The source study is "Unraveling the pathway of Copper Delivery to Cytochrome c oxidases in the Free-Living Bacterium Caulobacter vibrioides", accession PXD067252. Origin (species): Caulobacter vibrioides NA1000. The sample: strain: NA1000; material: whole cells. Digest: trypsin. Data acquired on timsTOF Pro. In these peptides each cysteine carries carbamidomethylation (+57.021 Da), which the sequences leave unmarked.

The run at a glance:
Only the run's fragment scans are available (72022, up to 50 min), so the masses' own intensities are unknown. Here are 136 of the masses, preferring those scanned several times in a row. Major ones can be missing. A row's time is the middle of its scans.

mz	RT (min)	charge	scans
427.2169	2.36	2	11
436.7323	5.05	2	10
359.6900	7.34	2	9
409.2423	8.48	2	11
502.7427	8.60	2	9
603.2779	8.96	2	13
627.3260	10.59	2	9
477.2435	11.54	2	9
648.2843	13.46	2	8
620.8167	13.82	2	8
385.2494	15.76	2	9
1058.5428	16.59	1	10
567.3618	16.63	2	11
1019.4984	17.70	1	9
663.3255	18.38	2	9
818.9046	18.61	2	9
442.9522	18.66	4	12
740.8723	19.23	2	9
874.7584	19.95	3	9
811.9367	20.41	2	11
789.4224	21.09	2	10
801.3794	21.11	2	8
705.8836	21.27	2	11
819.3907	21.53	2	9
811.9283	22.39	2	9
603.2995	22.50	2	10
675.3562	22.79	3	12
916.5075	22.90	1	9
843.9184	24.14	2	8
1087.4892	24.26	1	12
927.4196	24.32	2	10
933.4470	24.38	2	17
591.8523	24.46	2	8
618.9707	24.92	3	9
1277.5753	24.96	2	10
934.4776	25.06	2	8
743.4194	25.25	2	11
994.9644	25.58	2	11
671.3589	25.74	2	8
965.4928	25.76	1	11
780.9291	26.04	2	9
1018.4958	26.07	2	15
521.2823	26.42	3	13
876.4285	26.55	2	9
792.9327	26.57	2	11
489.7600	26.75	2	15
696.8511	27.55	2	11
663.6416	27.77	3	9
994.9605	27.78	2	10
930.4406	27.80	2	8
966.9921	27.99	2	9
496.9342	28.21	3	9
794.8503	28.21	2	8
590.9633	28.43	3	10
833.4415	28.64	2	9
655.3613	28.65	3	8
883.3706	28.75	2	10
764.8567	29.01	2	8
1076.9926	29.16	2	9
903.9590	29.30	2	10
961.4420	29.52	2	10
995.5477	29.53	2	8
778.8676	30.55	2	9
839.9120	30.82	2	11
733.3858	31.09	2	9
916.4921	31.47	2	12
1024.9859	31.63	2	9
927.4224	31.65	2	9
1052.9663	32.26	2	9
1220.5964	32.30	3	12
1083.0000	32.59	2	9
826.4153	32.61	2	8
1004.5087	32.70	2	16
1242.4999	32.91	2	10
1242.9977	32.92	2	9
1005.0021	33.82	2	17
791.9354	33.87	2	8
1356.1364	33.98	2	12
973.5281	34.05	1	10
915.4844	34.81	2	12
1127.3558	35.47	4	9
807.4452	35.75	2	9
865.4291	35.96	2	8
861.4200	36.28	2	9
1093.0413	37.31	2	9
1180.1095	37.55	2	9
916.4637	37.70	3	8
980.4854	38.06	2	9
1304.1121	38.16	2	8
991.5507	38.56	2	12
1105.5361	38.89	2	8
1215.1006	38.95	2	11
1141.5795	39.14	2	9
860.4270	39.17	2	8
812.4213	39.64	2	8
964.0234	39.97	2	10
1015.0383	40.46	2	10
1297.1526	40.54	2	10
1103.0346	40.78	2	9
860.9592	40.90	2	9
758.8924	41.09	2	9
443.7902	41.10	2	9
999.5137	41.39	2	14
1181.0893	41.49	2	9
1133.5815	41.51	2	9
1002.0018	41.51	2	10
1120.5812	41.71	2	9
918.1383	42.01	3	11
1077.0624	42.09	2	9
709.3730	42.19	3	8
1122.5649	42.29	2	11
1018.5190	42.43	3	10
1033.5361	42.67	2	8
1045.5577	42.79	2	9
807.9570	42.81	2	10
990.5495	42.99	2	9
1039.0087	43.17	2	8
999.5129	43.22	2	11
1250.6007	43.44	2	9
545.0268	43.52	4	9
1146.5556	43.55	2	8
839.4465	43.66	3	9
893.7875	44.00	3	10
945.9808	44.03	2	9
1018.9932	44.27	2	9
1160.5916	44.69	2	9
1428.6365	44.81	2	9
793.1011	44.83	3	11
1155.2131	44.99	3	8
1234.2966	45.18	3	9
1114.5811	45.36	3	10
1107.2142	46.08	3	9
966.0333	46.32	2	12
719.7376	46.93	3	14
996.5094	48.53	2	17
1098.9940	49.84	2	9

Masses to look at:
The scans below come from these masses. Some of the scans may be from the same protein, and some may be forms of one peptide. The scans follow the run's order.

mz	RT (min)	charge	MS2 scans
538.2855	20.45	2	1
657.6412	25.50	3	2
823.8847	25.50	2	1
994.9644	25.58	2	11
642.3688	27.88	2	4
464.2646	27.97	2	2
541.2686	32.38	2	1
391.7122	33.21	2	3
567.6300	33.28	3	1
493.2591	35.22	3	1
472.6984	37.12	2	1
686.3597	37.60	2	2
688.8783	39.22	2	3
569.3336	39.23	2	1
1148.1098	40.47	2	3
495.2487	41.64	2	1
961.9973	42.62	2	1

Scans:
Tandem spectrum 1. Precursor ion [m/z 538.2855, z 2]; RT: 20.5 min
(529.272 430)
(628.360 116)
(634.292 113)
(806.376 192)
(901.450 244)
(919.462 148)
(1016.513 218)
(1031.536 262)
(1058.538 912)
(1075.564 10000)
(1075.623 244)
Suggested sequence: RITAWTGDR
Certainty: high
Competing matches: none
From: Large ribosomal subunit protein uL1 (rplA, B8H0P3)
Explained peaks: b5 = 628.360, y5 = 634.292, y7 = 806.376, b8 = 901.450, y8 = 919.462, precursor = 1075.564

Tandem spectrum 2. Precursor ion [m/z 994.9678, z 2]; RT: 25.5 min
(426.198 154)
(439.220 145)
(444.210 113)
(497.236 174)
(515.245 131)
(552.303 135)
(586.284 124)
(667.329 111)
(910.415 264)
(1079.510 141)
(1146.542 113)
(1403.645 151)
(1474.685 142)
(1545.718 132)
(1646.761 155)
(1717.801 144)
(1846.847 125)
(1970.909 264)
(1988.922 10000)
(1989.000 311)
Suggested sequence: AAEATAAGAEHVGADDLYEK
Certainty: very high
Competing matches: none
From: Large ribosomal subunit protein uL1 (rplA, B8H0P3)
Explained peaks: b5-H2O = 426.198, y3 = 439.220, b5 = 444.210, b6-H2O = 497.236, b6 = 515.245, y4 = 552.303, b7 = 586.284, y5 = 667.329, y8 = 910.415, b12 = 1079.510, y10 = 1146.542, y13 = 1403.645, y14 = 1474.685, y15 = 1545.718, y16 = 1646.761, y17 = 1717.801, y18 = 1846.847, precursor = 1988.922

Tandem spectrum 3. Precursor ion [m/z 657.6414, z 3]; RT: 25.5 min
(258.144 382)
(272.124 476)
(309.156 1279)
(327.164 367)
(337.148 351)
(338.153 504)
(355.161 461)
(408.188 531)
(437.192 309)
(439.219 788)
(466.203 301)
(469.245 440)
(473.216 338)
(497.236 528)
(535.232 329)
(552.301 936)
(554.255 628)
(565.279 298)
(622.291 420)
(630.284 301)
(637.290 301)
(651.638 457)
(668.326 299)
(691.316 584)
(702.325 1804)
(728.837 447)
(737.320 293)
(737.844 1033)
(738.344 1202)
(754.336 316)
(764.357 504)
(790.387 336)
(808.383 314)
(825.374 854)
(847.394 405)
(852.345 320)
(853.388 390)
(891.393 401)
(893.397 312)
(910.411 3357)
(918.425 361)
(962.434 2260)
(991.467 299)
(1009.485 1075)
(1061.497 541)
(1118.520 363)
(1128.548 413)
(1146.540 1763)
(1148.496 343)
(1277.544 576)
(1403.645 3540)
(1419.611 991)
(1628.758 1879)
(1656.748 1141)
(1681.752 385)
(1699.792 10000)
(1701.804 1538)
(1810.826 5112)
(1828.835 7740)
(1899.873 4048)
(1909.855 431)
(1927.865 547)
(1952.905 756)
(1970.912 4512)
Against scan 2, the neutral mass is about 18.02 Da lighter. The peaks in common include that scan's y3, y4, y8, y10 and y13. Shifted by that mass: scan 2's b6 to 497.236, b12 to 1061.497, y16 to 1628.758, y17 to 1699.792, y18 to 1828.835.
Suggested sequence: AAEAT(-h2o)AAGAEHVGADDLYEK
Certainty: high
Competing matches: none
From: Large ribosomal subunit protein uL1 (rplA, B8H0P3)
Explained peaks: y2-H2O = 258.144, b3 = 272.124, int(AEAT(-h2o)) = 355.161, b5-H2O = 408.188, y3 = 439.219, b6 = 497.236, y4 = 552.301, precursor-H2O 3+ = 651.638, y13 2+ = 702.325, y14-H2O 2+ = 728.837, y14 2+ = 737.844, y14 2+ M+1 = 738.344, b10 = 825.374, y7 = 853.388, y8-NH3 = 893.397, y8 = 910.411, b11 = 962.434, y9-H2O = 991.467, y9 = 1009.485, b12 = 1061.497, b13 = 1118.520, y10 = 1146.540, y13 = 1403.645, b16 = 1419.611, y16 = 1628.758, y17 = 1699.792, y18-H2O = 1810.826, y18 = 1828.835, y19 = 1899.873, precursor = 1970.912

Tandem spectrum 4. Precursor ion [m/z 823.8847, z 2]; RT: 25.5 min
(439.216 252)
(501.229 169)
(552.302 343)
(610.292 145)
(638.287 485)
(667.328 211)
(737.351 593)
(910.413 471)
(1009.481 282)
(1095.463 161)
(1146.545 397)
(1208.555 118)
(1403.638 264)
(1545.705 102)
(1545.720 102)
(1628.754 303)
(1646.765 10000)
Against scan 2, this peptide measures about 342.17 Da lighter. The peaks in common include scan 2's y3, y4, y5, y8, y10, y13 and y15. Moved by the same mass: scan 2's b12 to 737.351 (b8 here).
Suggested sequence: TAAGAEHVGADDLYEK
Certainty: very high
Competing matches: none
From: Large ribosomal subunit protein uL1 (rplA, B8H0P3)
Explained peaks: y3 = 439.216, b6 = 501.229, y4 = 552.302, a7 = 610.292, b7 = 638.287, y5 = 667.328, b8 = 737.351, y8 = 910.413, y9 = 1009.481, b12 = 1095.463, y10 = 1146.545, b13 = 1208.555, y13 = 1403.638, y15 = 1545.720, precursor = 1646.765

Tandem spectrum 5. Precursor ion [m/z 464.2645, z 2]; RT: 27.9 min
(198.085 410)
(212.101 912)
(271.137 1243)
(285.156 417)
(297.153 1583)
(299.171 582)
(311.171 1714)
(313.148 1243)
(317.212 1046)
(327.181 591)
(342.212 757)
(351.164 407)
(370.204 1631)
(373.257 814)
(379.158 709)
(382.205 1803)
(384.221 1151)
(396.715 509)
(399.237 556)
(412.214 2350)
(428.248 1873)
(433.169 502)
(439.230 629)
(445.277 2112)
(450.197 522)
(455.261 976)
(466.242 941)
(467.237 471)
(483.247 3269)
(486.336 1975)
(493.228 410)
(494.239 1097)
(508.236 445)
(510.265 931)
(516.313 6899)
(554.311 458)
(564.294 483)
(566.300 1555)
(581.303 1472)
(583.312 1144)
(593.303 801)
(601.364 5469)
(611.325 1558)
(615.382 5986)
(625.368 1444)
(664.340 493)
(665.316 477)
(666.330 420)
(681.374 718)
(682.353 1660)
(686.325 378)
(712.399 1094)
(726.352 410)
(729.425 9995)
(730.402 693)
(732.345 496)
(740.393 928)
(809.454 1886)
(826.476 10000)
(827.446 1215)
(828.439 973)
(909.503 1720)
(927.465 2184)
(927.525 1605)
Suggested sequence: TPNVAQAVK
Certainty: very high
Competing matches: none
From: Large ribosomal subunit protein uL1 (rplA, B8H0P3)
Explained peaks: int(PN) = 212.101, int(AQA) = 271.137, a3 = 285.156, int(VAQ) = 299.171, int(PNV) = 311.171, b3 = 313.148, y3 = 317.212, int(PNVA) = 382.205, a4 = 384.221, b4 = 412.214, y4-NH3 = 428.248, y4 = 445.277, precursor-H2O 2+ = 455.261, b5 = 483.247, int(PNVAQ) = 510.265, y5 = 516.313, int(PNVAQA) = 581.303, b6-H2O = 593.303, b6 = 611.325, y6 = 615.382, b7-H2O = 664.340, b7-NH3 = 665.316, b7 = 682.353, y7-NH3 = 712.399, y7 = 729.425, y8-NH3 = 809.454, y8 = 826.476, precursor = 927.525

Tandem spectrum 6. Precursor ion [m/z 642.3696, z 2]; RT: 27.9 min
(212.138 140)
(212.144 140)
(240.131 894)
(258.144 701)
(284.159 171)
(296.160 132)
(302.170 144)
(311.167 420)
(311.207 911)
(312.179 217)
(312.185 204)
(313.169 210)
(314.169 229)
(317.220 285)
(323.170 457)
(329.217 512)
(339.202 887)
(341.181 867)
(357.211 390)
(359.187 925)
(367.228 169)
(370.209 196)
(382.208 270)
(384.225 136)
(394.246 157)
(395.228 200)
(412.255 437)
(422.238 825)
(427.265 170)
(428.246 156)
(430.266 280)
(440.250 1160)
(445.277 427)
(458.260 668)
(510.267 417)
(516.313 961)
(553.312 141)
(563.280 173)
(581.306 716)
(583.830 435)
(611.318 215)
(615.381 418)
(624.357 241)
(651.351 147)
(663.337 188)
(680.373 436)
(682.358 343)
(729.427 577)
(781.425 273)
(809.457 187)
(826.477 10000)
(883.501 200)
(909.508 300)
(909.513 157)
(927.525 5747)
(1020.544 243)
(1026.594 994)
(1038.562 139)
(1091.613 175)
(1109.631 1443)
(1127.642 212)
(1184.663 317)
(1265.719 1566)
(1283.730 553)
Compared with scan 5, the neutral mass is about 356.21 Da heavier. Shared peaks include that scan's y3, y4, y5, y6, y7 and y8. Shifted by that mass: that scan's b7 to 1038.562 (b11 here).
Suggested sequence: VGTVTPNVAQAVK
Certainty: very high
Competing matches: none
From: Large ribosomal subunit protein uL1 (rplA, B8H0P3)
Explained peaks: b3-H2O = 240.131, b3 = 258.144, int(TVT-H2O) = 284.159, int(TVT) = 302.170, y3 = 317.220, a4 = 329.217, b4-H2O = 339.202, b4 = 357.211, int(VAQA) = 370.209, int(PNVA) = 382.208, y4-H2O = 427.265, y4-NH3 = 428.246, a5 = 430.266, b5-H2O = 440.250, y4 = 445.277, b5 = 458.260, int(PNVAQ) = 510.267, y5 = 516.313, int(PNVAQA) = 581.306, y12-H2O 2+ = 583.830, y6 = 615.381, b7-H2O = 651.351, y7 = 729.427, y8-NH3 = 809.457, y8 = 826.477, y9-H2O = 909.513, y9 = 927.525, b11-H2O = 1020.544, y10 = 1026.594, b11 = 1038.562, y11-H2O = 1109.631, y11 = 1127.642, y12 = 1184.663, precursor = 1283.730

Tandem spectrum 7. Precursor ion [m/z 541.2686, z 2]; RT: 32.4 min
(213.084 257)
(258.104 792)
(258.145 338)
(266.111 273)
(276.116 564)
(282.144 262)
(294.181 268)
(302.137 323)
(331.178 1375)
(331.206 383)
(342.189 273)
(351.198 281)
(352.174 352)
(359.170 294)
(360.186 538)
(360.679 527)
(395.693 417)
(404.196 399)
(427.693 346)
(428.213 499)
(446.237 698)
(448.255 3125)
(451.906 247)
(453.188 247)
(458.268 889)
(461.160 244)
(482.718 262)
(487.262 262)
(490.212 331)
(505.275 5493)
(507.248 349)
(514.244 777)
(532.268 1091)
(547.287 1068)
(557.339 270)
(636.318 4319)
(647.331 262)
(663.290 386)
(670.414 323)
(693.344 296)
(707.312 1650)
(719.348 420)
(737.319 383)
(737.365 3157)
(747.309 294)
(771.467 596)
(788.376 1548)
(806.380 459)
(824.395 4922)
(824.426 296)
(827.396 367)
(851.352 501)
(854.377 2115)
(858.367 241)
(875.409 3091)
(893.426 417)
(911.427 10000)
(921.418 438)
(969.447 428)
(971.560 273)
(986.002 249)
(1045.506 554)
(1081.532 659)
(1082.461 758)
Suggested sequence: GLSSTMGPGFK
Certainty: very high
Competing matches: none
From: Large ribosomal subunit protein uL1 (rplA, B8H0P3)
Explained peaks: b3 = 258.145, y2 = 294.181, y3 = 351.198, int(GPGF) = 359.170, b5-H2O = 428.213, y4 = 448.255, y5 = 505.275, precursor-H2O 2+ = 532.268, y6 = 636.318, y7-H2O = 719.348, y7 = 737.365, y8-H2O = 806.380, y8 = 824.395, y9-H2O = 893.426, y9 = 911.427, precursor = 1081.532

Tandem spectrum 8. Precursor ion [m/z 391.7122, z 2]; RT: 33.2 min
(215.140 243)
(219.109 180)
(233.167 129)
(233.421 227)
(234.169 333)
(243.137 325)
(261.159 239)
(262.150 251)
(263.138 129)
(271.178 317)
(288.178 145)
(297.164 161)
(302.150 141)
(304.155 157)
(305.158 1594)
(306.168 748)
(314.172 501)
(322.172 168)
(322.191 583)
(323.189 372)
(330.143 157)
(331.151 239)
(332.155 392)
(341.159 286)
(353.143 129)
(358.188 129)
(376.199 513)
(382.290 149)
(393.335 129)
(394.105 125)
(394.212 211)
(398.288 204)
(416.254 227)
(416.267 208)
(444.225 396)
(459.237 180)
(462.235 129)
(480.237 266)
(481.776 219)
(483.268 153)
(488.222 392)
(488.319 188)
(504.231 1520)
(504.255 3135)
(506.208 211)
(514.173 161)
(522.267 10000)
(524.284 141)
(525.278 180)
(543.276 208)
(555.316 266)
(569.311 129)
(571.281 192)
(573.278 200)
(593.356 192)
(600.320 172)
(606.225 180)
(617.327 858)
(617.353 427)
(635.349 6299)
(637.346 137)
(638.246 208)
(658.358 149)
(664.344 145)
Suggested sequence: LEAAHNK
Certainty: low
Competing matches: none
From: Bacteriophage tail tape measure N-terminal domain-containing protein (CA606_18220, A0A290N0A2), if the peptide is right
Explained peaks: a2 = 215.140, b2 = 243.137, y2 = 261.159, b3 = 314.172, b5-H2O = 504.255, b5 = 522.267

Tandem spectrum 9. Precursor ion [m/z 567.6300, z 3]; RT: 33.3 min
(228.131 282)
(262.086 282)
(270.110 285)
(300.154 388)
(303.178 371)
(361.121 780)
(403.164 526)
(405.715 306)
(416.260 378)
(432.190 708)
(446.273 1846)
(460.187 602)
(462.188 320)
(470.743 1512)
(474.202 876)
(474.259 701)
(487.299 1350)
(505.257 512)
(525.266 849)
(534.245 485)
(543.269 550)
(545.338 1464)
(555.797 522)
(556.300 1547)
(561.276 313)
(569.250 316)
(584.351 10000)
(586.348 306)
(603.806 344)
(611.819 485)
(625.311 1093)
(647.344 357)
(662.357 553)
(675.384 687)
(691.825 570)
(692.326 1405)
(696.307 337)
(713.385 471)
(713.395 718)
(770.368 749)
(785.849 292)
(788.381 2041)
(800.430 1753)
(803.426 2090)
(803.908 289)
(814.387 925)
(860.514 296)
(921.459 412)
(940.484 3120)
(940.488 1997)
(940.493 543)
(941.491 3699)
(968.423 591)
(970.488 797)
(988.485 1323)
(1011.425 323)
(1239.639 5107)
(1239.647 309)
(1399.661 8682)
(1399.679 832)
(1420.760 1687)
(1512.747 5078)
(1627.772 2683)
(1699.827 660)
Suggested sequence: MAAHITYLSEPALQR
Certainty: very high
Competing matches: none
From: Homoserine O-acetyltransferase (metXA, B8GZZ0)
Explained peaks: y2 = 303.178, y3 = 416.260, y4 = 487.299, y5 = 584.351, b6 = 625.311, y6 = 713.395, b7-H2O = 770.368, b7 = 788.381, y7 = 800.430, b9-H2O = 970.488, b9 = 988.485
Probable co-eluting peptide: ADLCEAVHEEVGLTR (3+), giving b3 = 300.154, y4 = 446.273, b4 = 460.187, y5 = 545.338, y7 = 803.426, y8 = 940.484, y11 = 1239.639, y12 = 1399.661, y13 = 1512.747, y14 = 1627.772

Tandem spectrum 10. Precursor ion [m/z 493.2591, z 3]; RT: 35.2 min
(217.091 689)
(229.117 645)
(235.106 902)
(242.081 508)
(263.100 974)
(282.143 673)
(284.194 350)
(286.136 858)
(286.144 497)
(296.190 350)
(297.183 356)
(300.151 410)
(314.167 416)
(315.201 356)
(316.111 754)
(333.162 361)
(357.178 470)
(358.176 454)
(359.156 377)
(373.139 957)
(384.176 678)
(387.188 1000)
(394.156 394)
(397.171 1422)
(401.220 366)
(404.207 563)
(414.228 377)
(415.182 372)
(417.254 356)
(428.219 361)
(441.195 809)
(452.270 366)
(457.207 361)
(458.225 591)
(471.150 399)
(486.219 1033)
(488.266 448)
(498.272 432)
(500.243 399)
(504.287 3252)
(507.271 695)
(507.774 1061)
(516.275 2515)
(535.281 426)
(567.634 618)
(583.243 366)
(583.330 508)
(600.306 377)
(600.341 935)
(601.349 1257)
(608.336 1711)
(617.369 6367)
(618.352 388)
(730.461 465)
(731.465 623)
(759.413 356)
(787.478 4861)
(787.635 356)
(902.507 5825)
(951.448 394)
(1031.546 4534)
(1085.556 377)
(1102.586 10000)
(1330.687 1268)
Suggested sequence: unassigned

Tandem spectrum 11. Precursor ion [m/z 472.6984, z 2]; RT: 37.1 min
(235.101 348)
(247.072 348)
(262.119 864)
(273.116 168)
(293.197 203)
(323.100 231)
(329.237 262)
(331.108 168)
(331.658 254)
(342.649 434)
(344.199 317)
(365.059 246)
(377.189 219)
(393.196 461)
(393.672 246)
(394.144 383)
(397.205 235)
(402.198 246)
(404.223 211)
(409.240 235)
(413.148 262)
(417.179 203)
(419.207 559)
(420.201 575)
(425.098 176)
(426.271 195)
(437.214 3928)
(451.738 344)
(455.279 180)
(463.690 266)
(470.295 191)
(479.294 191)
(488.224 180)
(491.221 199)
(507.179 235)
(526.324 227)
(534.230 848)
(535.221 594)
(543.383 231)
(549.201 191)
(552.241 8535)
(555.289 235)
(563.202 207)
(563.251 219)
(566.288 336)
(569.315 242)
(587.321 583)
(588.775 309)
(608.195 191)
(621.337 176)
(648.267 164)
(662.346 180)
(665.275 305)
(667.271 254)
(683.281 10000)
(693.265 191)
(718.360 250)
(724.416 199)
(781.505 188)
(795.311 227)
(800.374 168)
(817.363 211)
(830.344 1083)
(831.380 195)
Suggested sequence: GGFMDFDR
Certainty: very high
Competing matches: none
From: Large ribosomal subunit protein uL1 (rplA, B8H0P3)
Explained peaks: b3 = 262.119, y2-NH3 = 273.116, int(FMD) = 394.144, y3-H2O = 419.207, y3 = 437.214, precursor-H2O 2+ = 463.690, y4-H2O = 534.230, y4 = 552.241, y5-H2O = 665.275, y5 = 683.281, y6 = 830.344

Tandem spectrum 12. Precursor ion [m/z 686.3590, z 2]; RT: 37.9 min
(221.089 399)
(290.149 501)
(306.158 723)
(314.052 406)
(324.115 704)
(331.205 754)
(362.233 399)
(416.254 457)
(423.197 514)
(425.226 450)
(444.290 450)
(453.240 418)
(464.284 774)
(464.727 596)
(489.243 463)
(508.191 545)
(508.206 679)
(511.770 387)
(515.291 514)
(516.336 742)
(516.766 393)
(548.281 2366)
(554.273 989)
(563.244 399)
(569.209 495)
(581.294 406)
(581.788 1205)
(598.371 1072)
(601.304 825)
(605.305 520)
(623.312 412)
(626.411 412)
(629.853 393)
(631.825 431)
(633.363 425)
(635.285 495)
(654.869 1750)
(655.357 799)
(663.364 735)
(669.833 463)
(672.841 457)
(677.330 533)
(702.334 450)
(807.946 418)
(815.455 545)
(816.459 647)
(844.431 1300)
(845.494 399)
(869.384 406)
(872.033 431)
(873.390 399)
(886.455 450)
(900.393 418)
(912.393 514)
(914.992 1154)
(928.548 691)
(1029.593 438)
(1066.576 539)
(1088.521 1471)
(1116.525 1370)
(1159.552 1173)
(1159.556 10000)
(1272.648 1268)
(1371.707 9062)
Suggested sequence: VIATPD(-h2o)MM(ox)ALVGR
Certainty: very low
Competing matches: VIAT(-h2o)PDM(ox)MALVGR - very low; VIAT(-h2o)PDMM(ox)ALVGR - very low
Too few site-determining ions to place the modification firmly.
From: Large ribosomal subunit protein uL1 (rplA, B8H0P3)
Explained peaks (best match): y3 = 331.205, y4 = 444.290, b5-H2O = 464.284, y8-NH3 = 873.390, y10 = 1088.521, y11 = 1159.556, y12 = 1272.648, precursor = 1371.707

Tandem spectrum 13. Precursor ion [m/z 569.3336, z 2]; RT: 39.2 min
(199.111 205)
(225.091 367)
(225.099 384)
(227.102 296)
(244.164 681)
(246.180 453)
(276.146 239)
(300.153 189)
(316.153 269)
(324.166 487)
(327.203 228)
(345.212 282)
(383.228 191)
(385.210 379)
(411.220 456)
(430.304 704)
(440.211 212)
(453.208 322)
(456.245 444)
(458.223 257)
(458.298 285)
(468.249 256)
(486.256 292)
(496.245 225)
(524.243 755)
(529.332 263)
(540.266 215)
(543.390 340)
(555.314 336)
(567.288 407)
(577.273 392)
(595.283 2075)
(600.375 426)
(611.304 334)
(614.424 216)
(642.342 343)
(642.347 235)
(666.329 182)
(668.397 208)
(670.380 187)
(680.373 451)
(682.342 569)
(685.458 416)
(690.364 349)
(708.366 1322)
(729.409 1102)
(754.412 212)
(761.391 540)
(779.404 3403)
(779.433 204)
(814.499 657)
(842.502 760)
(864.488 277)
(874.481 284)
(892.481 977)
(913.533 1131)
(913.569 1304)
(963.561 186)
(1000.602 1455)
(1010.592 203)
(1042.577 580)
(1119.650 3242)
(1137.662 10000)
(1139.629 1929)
Suggested sequence: HSVEAAIALVK
Certainty: very high
Competing matches: none
From: Large ribosomal subunit protein uL1 (rplA, B8H0P3)
Explained peaks: b2 = 225.099, y2 = 246.180, int(VEA) = 300.153, b3 = 324.166, int(AAIA) = 327.203, int(EAAI) = 385.210, y4 = 430.304, b4 = 453.208, b5 = 524.243, y5 = 543.390, a6 = 567.288, b6-H2O = 577.273, b6 = 595.283, y6 = 614.424, a7 = 680.373, y7 = 685.458, b7-H2O = 690.364, b7 = 708.366, b8-H2O = 761.391, b8 = 779.404, y8 = 814.499, a9 = 864.488, b9-H2O = 874.481, b9 = 892.481, y9 = 913.569, y10 = 1000.602, precursor = 1137.662

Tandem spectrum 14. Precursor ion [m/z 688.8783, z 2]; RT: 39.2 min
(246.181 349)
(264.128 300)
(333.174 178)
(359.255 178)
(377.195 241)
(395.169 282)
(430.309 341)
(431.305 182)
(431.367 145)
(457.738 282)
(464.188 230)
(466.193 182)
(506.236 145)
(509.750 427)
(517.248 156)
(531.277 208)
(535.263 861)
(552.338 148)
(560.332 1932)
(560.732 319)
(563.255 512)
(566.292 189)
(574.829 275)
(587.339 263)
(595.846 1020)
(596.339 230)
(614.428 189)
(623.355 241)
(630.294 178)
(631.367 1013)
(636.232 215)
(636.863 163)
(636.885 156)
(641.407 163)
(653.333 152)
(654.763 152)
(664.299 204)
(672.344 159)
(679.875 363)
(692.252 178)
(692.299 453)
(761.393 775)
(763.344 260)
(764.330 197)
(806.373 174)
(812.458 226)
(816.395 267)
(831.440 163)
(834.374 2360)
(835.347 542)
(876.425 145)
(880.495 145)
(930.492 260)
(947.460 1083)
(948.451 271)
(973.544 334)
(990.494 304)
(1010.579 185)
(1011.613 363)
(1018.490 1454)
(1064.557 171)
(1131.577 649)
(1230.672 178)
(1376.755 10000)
Relative to scan 13, this peptide measures about 239.09 Da heavier. Shared peaks include scan 13's y2, y4 and y6. Shifted by that mass: that scan's b2 to 464.188 (b5 here), b3 to 563.255 (b6 here), b4 to 692.299 (b7 here), b5 to 763.344 (b8 here), b6 to 834.374 (b9 here).
Suggested sequence: DAAHS(-h2o)VEAAIALVK
Certainty: moderate
Competing matches: DAAHSVE(-h2o)AAIALVK - very low
Too few site-determining ions to place the modification firmly.
From: Large ribosomal subunit protein uL1 (rplA, B8H0P3)
Explained peaks (best match): y2 = 246.181, int(AHS(-h2o)V) = 377.195, b4 = 395.169, y4 = 430.309, b5 = 464.188, b11 2+ = 509.750, a6 = 535.263, y11 2+ = 560.332, b6 = 563.255, b12 2+ = 566.292, y12-NH3 2+ = 587.339, y12 2+ = 595.846, y6 = 614.428, y13 2+ = 631.367, precursor-H2O 2+ = 679.875, b7 = 692.299, b8 = 763.344, b9 = 834.374, b10 = 947.460, a11 = 990.494, b11 = 1018.490, b12 = 1131.577, b13 = 1230.672, precursor = 1376.755

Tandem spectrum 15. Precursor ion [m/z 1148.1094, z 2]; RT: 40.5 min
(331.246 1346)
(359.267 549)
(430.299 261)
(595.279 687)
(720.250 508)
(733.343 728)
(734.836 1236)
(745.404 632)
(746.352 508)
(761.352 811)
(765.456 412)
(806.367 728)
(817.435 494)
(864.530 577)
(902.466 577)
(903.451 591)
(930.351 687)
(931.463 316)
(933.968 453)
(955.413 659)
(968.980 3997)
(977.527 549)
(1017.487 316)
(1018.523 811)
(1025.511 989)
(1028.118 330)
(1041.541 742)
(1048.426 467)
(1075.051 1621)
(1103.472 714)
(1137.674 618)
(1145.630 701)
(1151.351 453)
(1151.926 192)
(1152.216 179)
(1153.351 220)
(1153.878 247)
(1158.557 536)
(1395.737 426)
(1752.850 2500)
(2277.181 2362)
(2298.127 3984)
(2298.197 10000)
Suggested sequence: ITAWTGDRDAAHSVEAAIALVK
Certainty: high
Competing matches: none
From: Large ribosomal subunit protein uL1 (rplA, B8H0P3)
Explained peaks: y3 = 359.267, y4 = 430.299, b19 2+ = 968.980, b20 2+ = 1025.511, b21 2+ = 1075.051, y11 = 1137.674, b11 = 1158.557, b17 = 1752.850

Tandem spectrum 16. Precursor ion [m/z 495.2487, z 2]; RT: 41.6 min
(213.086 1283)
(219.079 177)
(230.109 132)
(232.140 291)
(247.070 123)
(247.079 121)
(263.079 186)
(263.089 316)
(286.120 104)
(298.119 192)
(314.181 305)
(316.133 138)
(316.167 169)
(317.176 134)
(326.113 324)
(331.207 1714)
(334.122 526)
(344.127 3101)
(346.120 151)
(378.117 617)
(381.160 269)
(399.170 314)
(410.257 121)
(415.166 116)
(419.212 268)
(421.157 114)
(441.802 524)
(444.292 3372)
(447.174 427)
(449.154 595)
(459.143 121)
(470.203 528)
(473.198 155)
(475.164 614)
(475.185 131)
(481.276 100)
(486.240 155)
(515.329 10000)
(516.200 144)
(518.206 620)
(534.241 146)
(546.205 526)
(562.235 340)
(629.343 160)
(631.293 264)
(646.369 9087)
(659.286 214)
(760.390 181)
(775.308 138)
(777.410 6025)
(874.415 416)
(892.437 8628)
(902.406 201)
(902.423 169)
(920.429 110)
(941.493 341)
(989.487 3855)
Suggested sequence: PDMMALVGR
Certainty: very high
Competing matches: none
From: Large ribosomal subunit protein uL1 (rplA, B8H0P3)
Explained peaks: b2 = 213.086, y2 = 232.140, int(MM) = 263.089, y3-NH3 = 314.181, a3 = 316.133, int(MAL) = 316.167, b3-H2O = 326.113, y3 = 331.207, int(MMA) = 334.122, b3 = 344.127, int(DMM) = 378.117, y4 = 444.292, a4 = 447.174, int(DMMA) = 449.154, b4 = 475.164, precursor-H2O 2+ = 486.240, y5 = 515.329, a5 = 518.206, b5 = 546.205, y6-NH3 = 629.343, a6 = 631.293, y6 = 646.369, b6 = 659.286, y7 = 777.410, y8 = 892.437, precursor = 989.487

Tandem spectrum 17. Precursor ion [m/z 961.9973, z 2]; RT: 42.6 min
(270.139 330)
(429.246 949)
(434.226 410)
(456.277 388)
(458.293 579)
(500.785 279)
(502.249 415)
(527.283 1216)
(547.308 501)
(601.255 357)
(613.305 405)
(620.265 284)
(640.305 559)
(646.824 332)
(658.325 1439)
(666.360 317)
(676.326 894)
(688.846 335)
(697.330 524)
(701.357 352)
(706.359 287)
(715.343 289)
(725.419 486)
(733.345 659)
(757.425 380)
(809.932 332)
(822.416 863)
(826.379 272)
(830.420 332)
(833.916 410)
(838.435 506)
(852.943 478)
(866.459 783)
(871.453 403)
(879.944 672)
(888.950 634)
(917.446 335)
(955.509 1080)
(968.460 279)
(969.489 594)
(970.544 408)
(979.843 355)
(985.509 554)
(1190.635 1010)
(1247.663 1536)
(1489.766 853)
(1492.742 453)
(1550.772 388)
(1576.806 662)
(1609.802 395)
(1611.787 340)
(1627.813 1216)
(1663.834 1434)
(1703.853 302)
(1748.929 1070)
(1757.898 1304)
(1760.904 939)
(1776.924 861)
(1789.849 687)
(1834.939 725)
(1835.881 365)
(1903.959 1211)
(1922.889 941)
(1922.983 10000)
Suggested sequence: VGLSSTMGPGFKVDISSIGA
Certainty: high
Competing matches: none
From: Large ribosomal subunit protein uL1 (rplA, B8H0P3)
Explained peaks: y5 = 434.226, int(KVDI) = 456.277, b6-H2O = 527.283, y6 = 547.308, b7-H2O = 658.325, b7 = 676.326, b14 2+ = 688.846, b8-H2O = 715.343, b8 = 733.345, b9 = 830.420, b18-H2O 2+ = 879.944, b18 2+ = 888.950, y12 = 1190.635, y13 = 1247.663, b15 = 1489.766, b16 = 1576.806, b17 = 1663.834, a18 = 1748.929, b18 = 1776.924, precursor = 1922.983

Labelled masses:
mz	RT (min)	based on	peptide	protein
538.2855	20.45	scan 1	RITAWTGDR	rplA
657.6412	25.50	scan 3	AAEAT(-h2o)AAGAEHVGADDLYEK	rplA
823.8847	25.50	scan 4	TAAGAEHVGADDLYEK	rplA
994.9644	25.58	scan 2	AAEATAAGAEHVGADDLYEK	rplA
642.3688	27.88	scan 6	VGTVTPNVAQAVK	rplA
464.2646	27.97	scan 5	TPNVAQAVK	rplA
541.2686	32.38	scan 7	GLSSTMGPGFK	rplA
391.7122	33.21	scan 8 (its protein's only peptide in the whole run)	LEAAHNK (only a guess)	Bacteriophage tail tape measure N-terminal domain-containing protein (A0A290N0A2), if the peptide is right (rests on one peptide)
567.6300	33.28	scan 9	MAAHITYLSEPALQR	metXA
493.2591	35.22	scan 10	unassigned	-
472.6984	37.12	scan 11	GGFMDFDR	rplA
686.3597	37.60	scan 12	VIATPD(-h2o)MM(ox)ALVGR (site uncertain)	rplA
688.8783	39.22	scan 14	DAAHS(-h2o)VEAAIALVK (site uncertain)	rplA
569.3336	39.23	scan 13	HSVEAAIALVK	rplA
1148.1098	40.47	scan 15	ITAWTGDRDAAHSVEAAIALVK	rplA
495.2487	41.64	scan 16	PDMMALVGR	rplA
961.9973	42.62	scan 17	VGLSSTMGPGFKVDISSIGA	rplA

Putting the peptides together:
- Scans 1, 2, 3, 4, 5, 6, 7, 11, 12, 13, 14, 15, 16 and 17: 13 peptides of Large ribosomal subunit protein uL1 (rplA, B8H0P3). These scans cover residues 7-29, 82-101, 104-124, 140-152 and 210-229 of its 229 residues.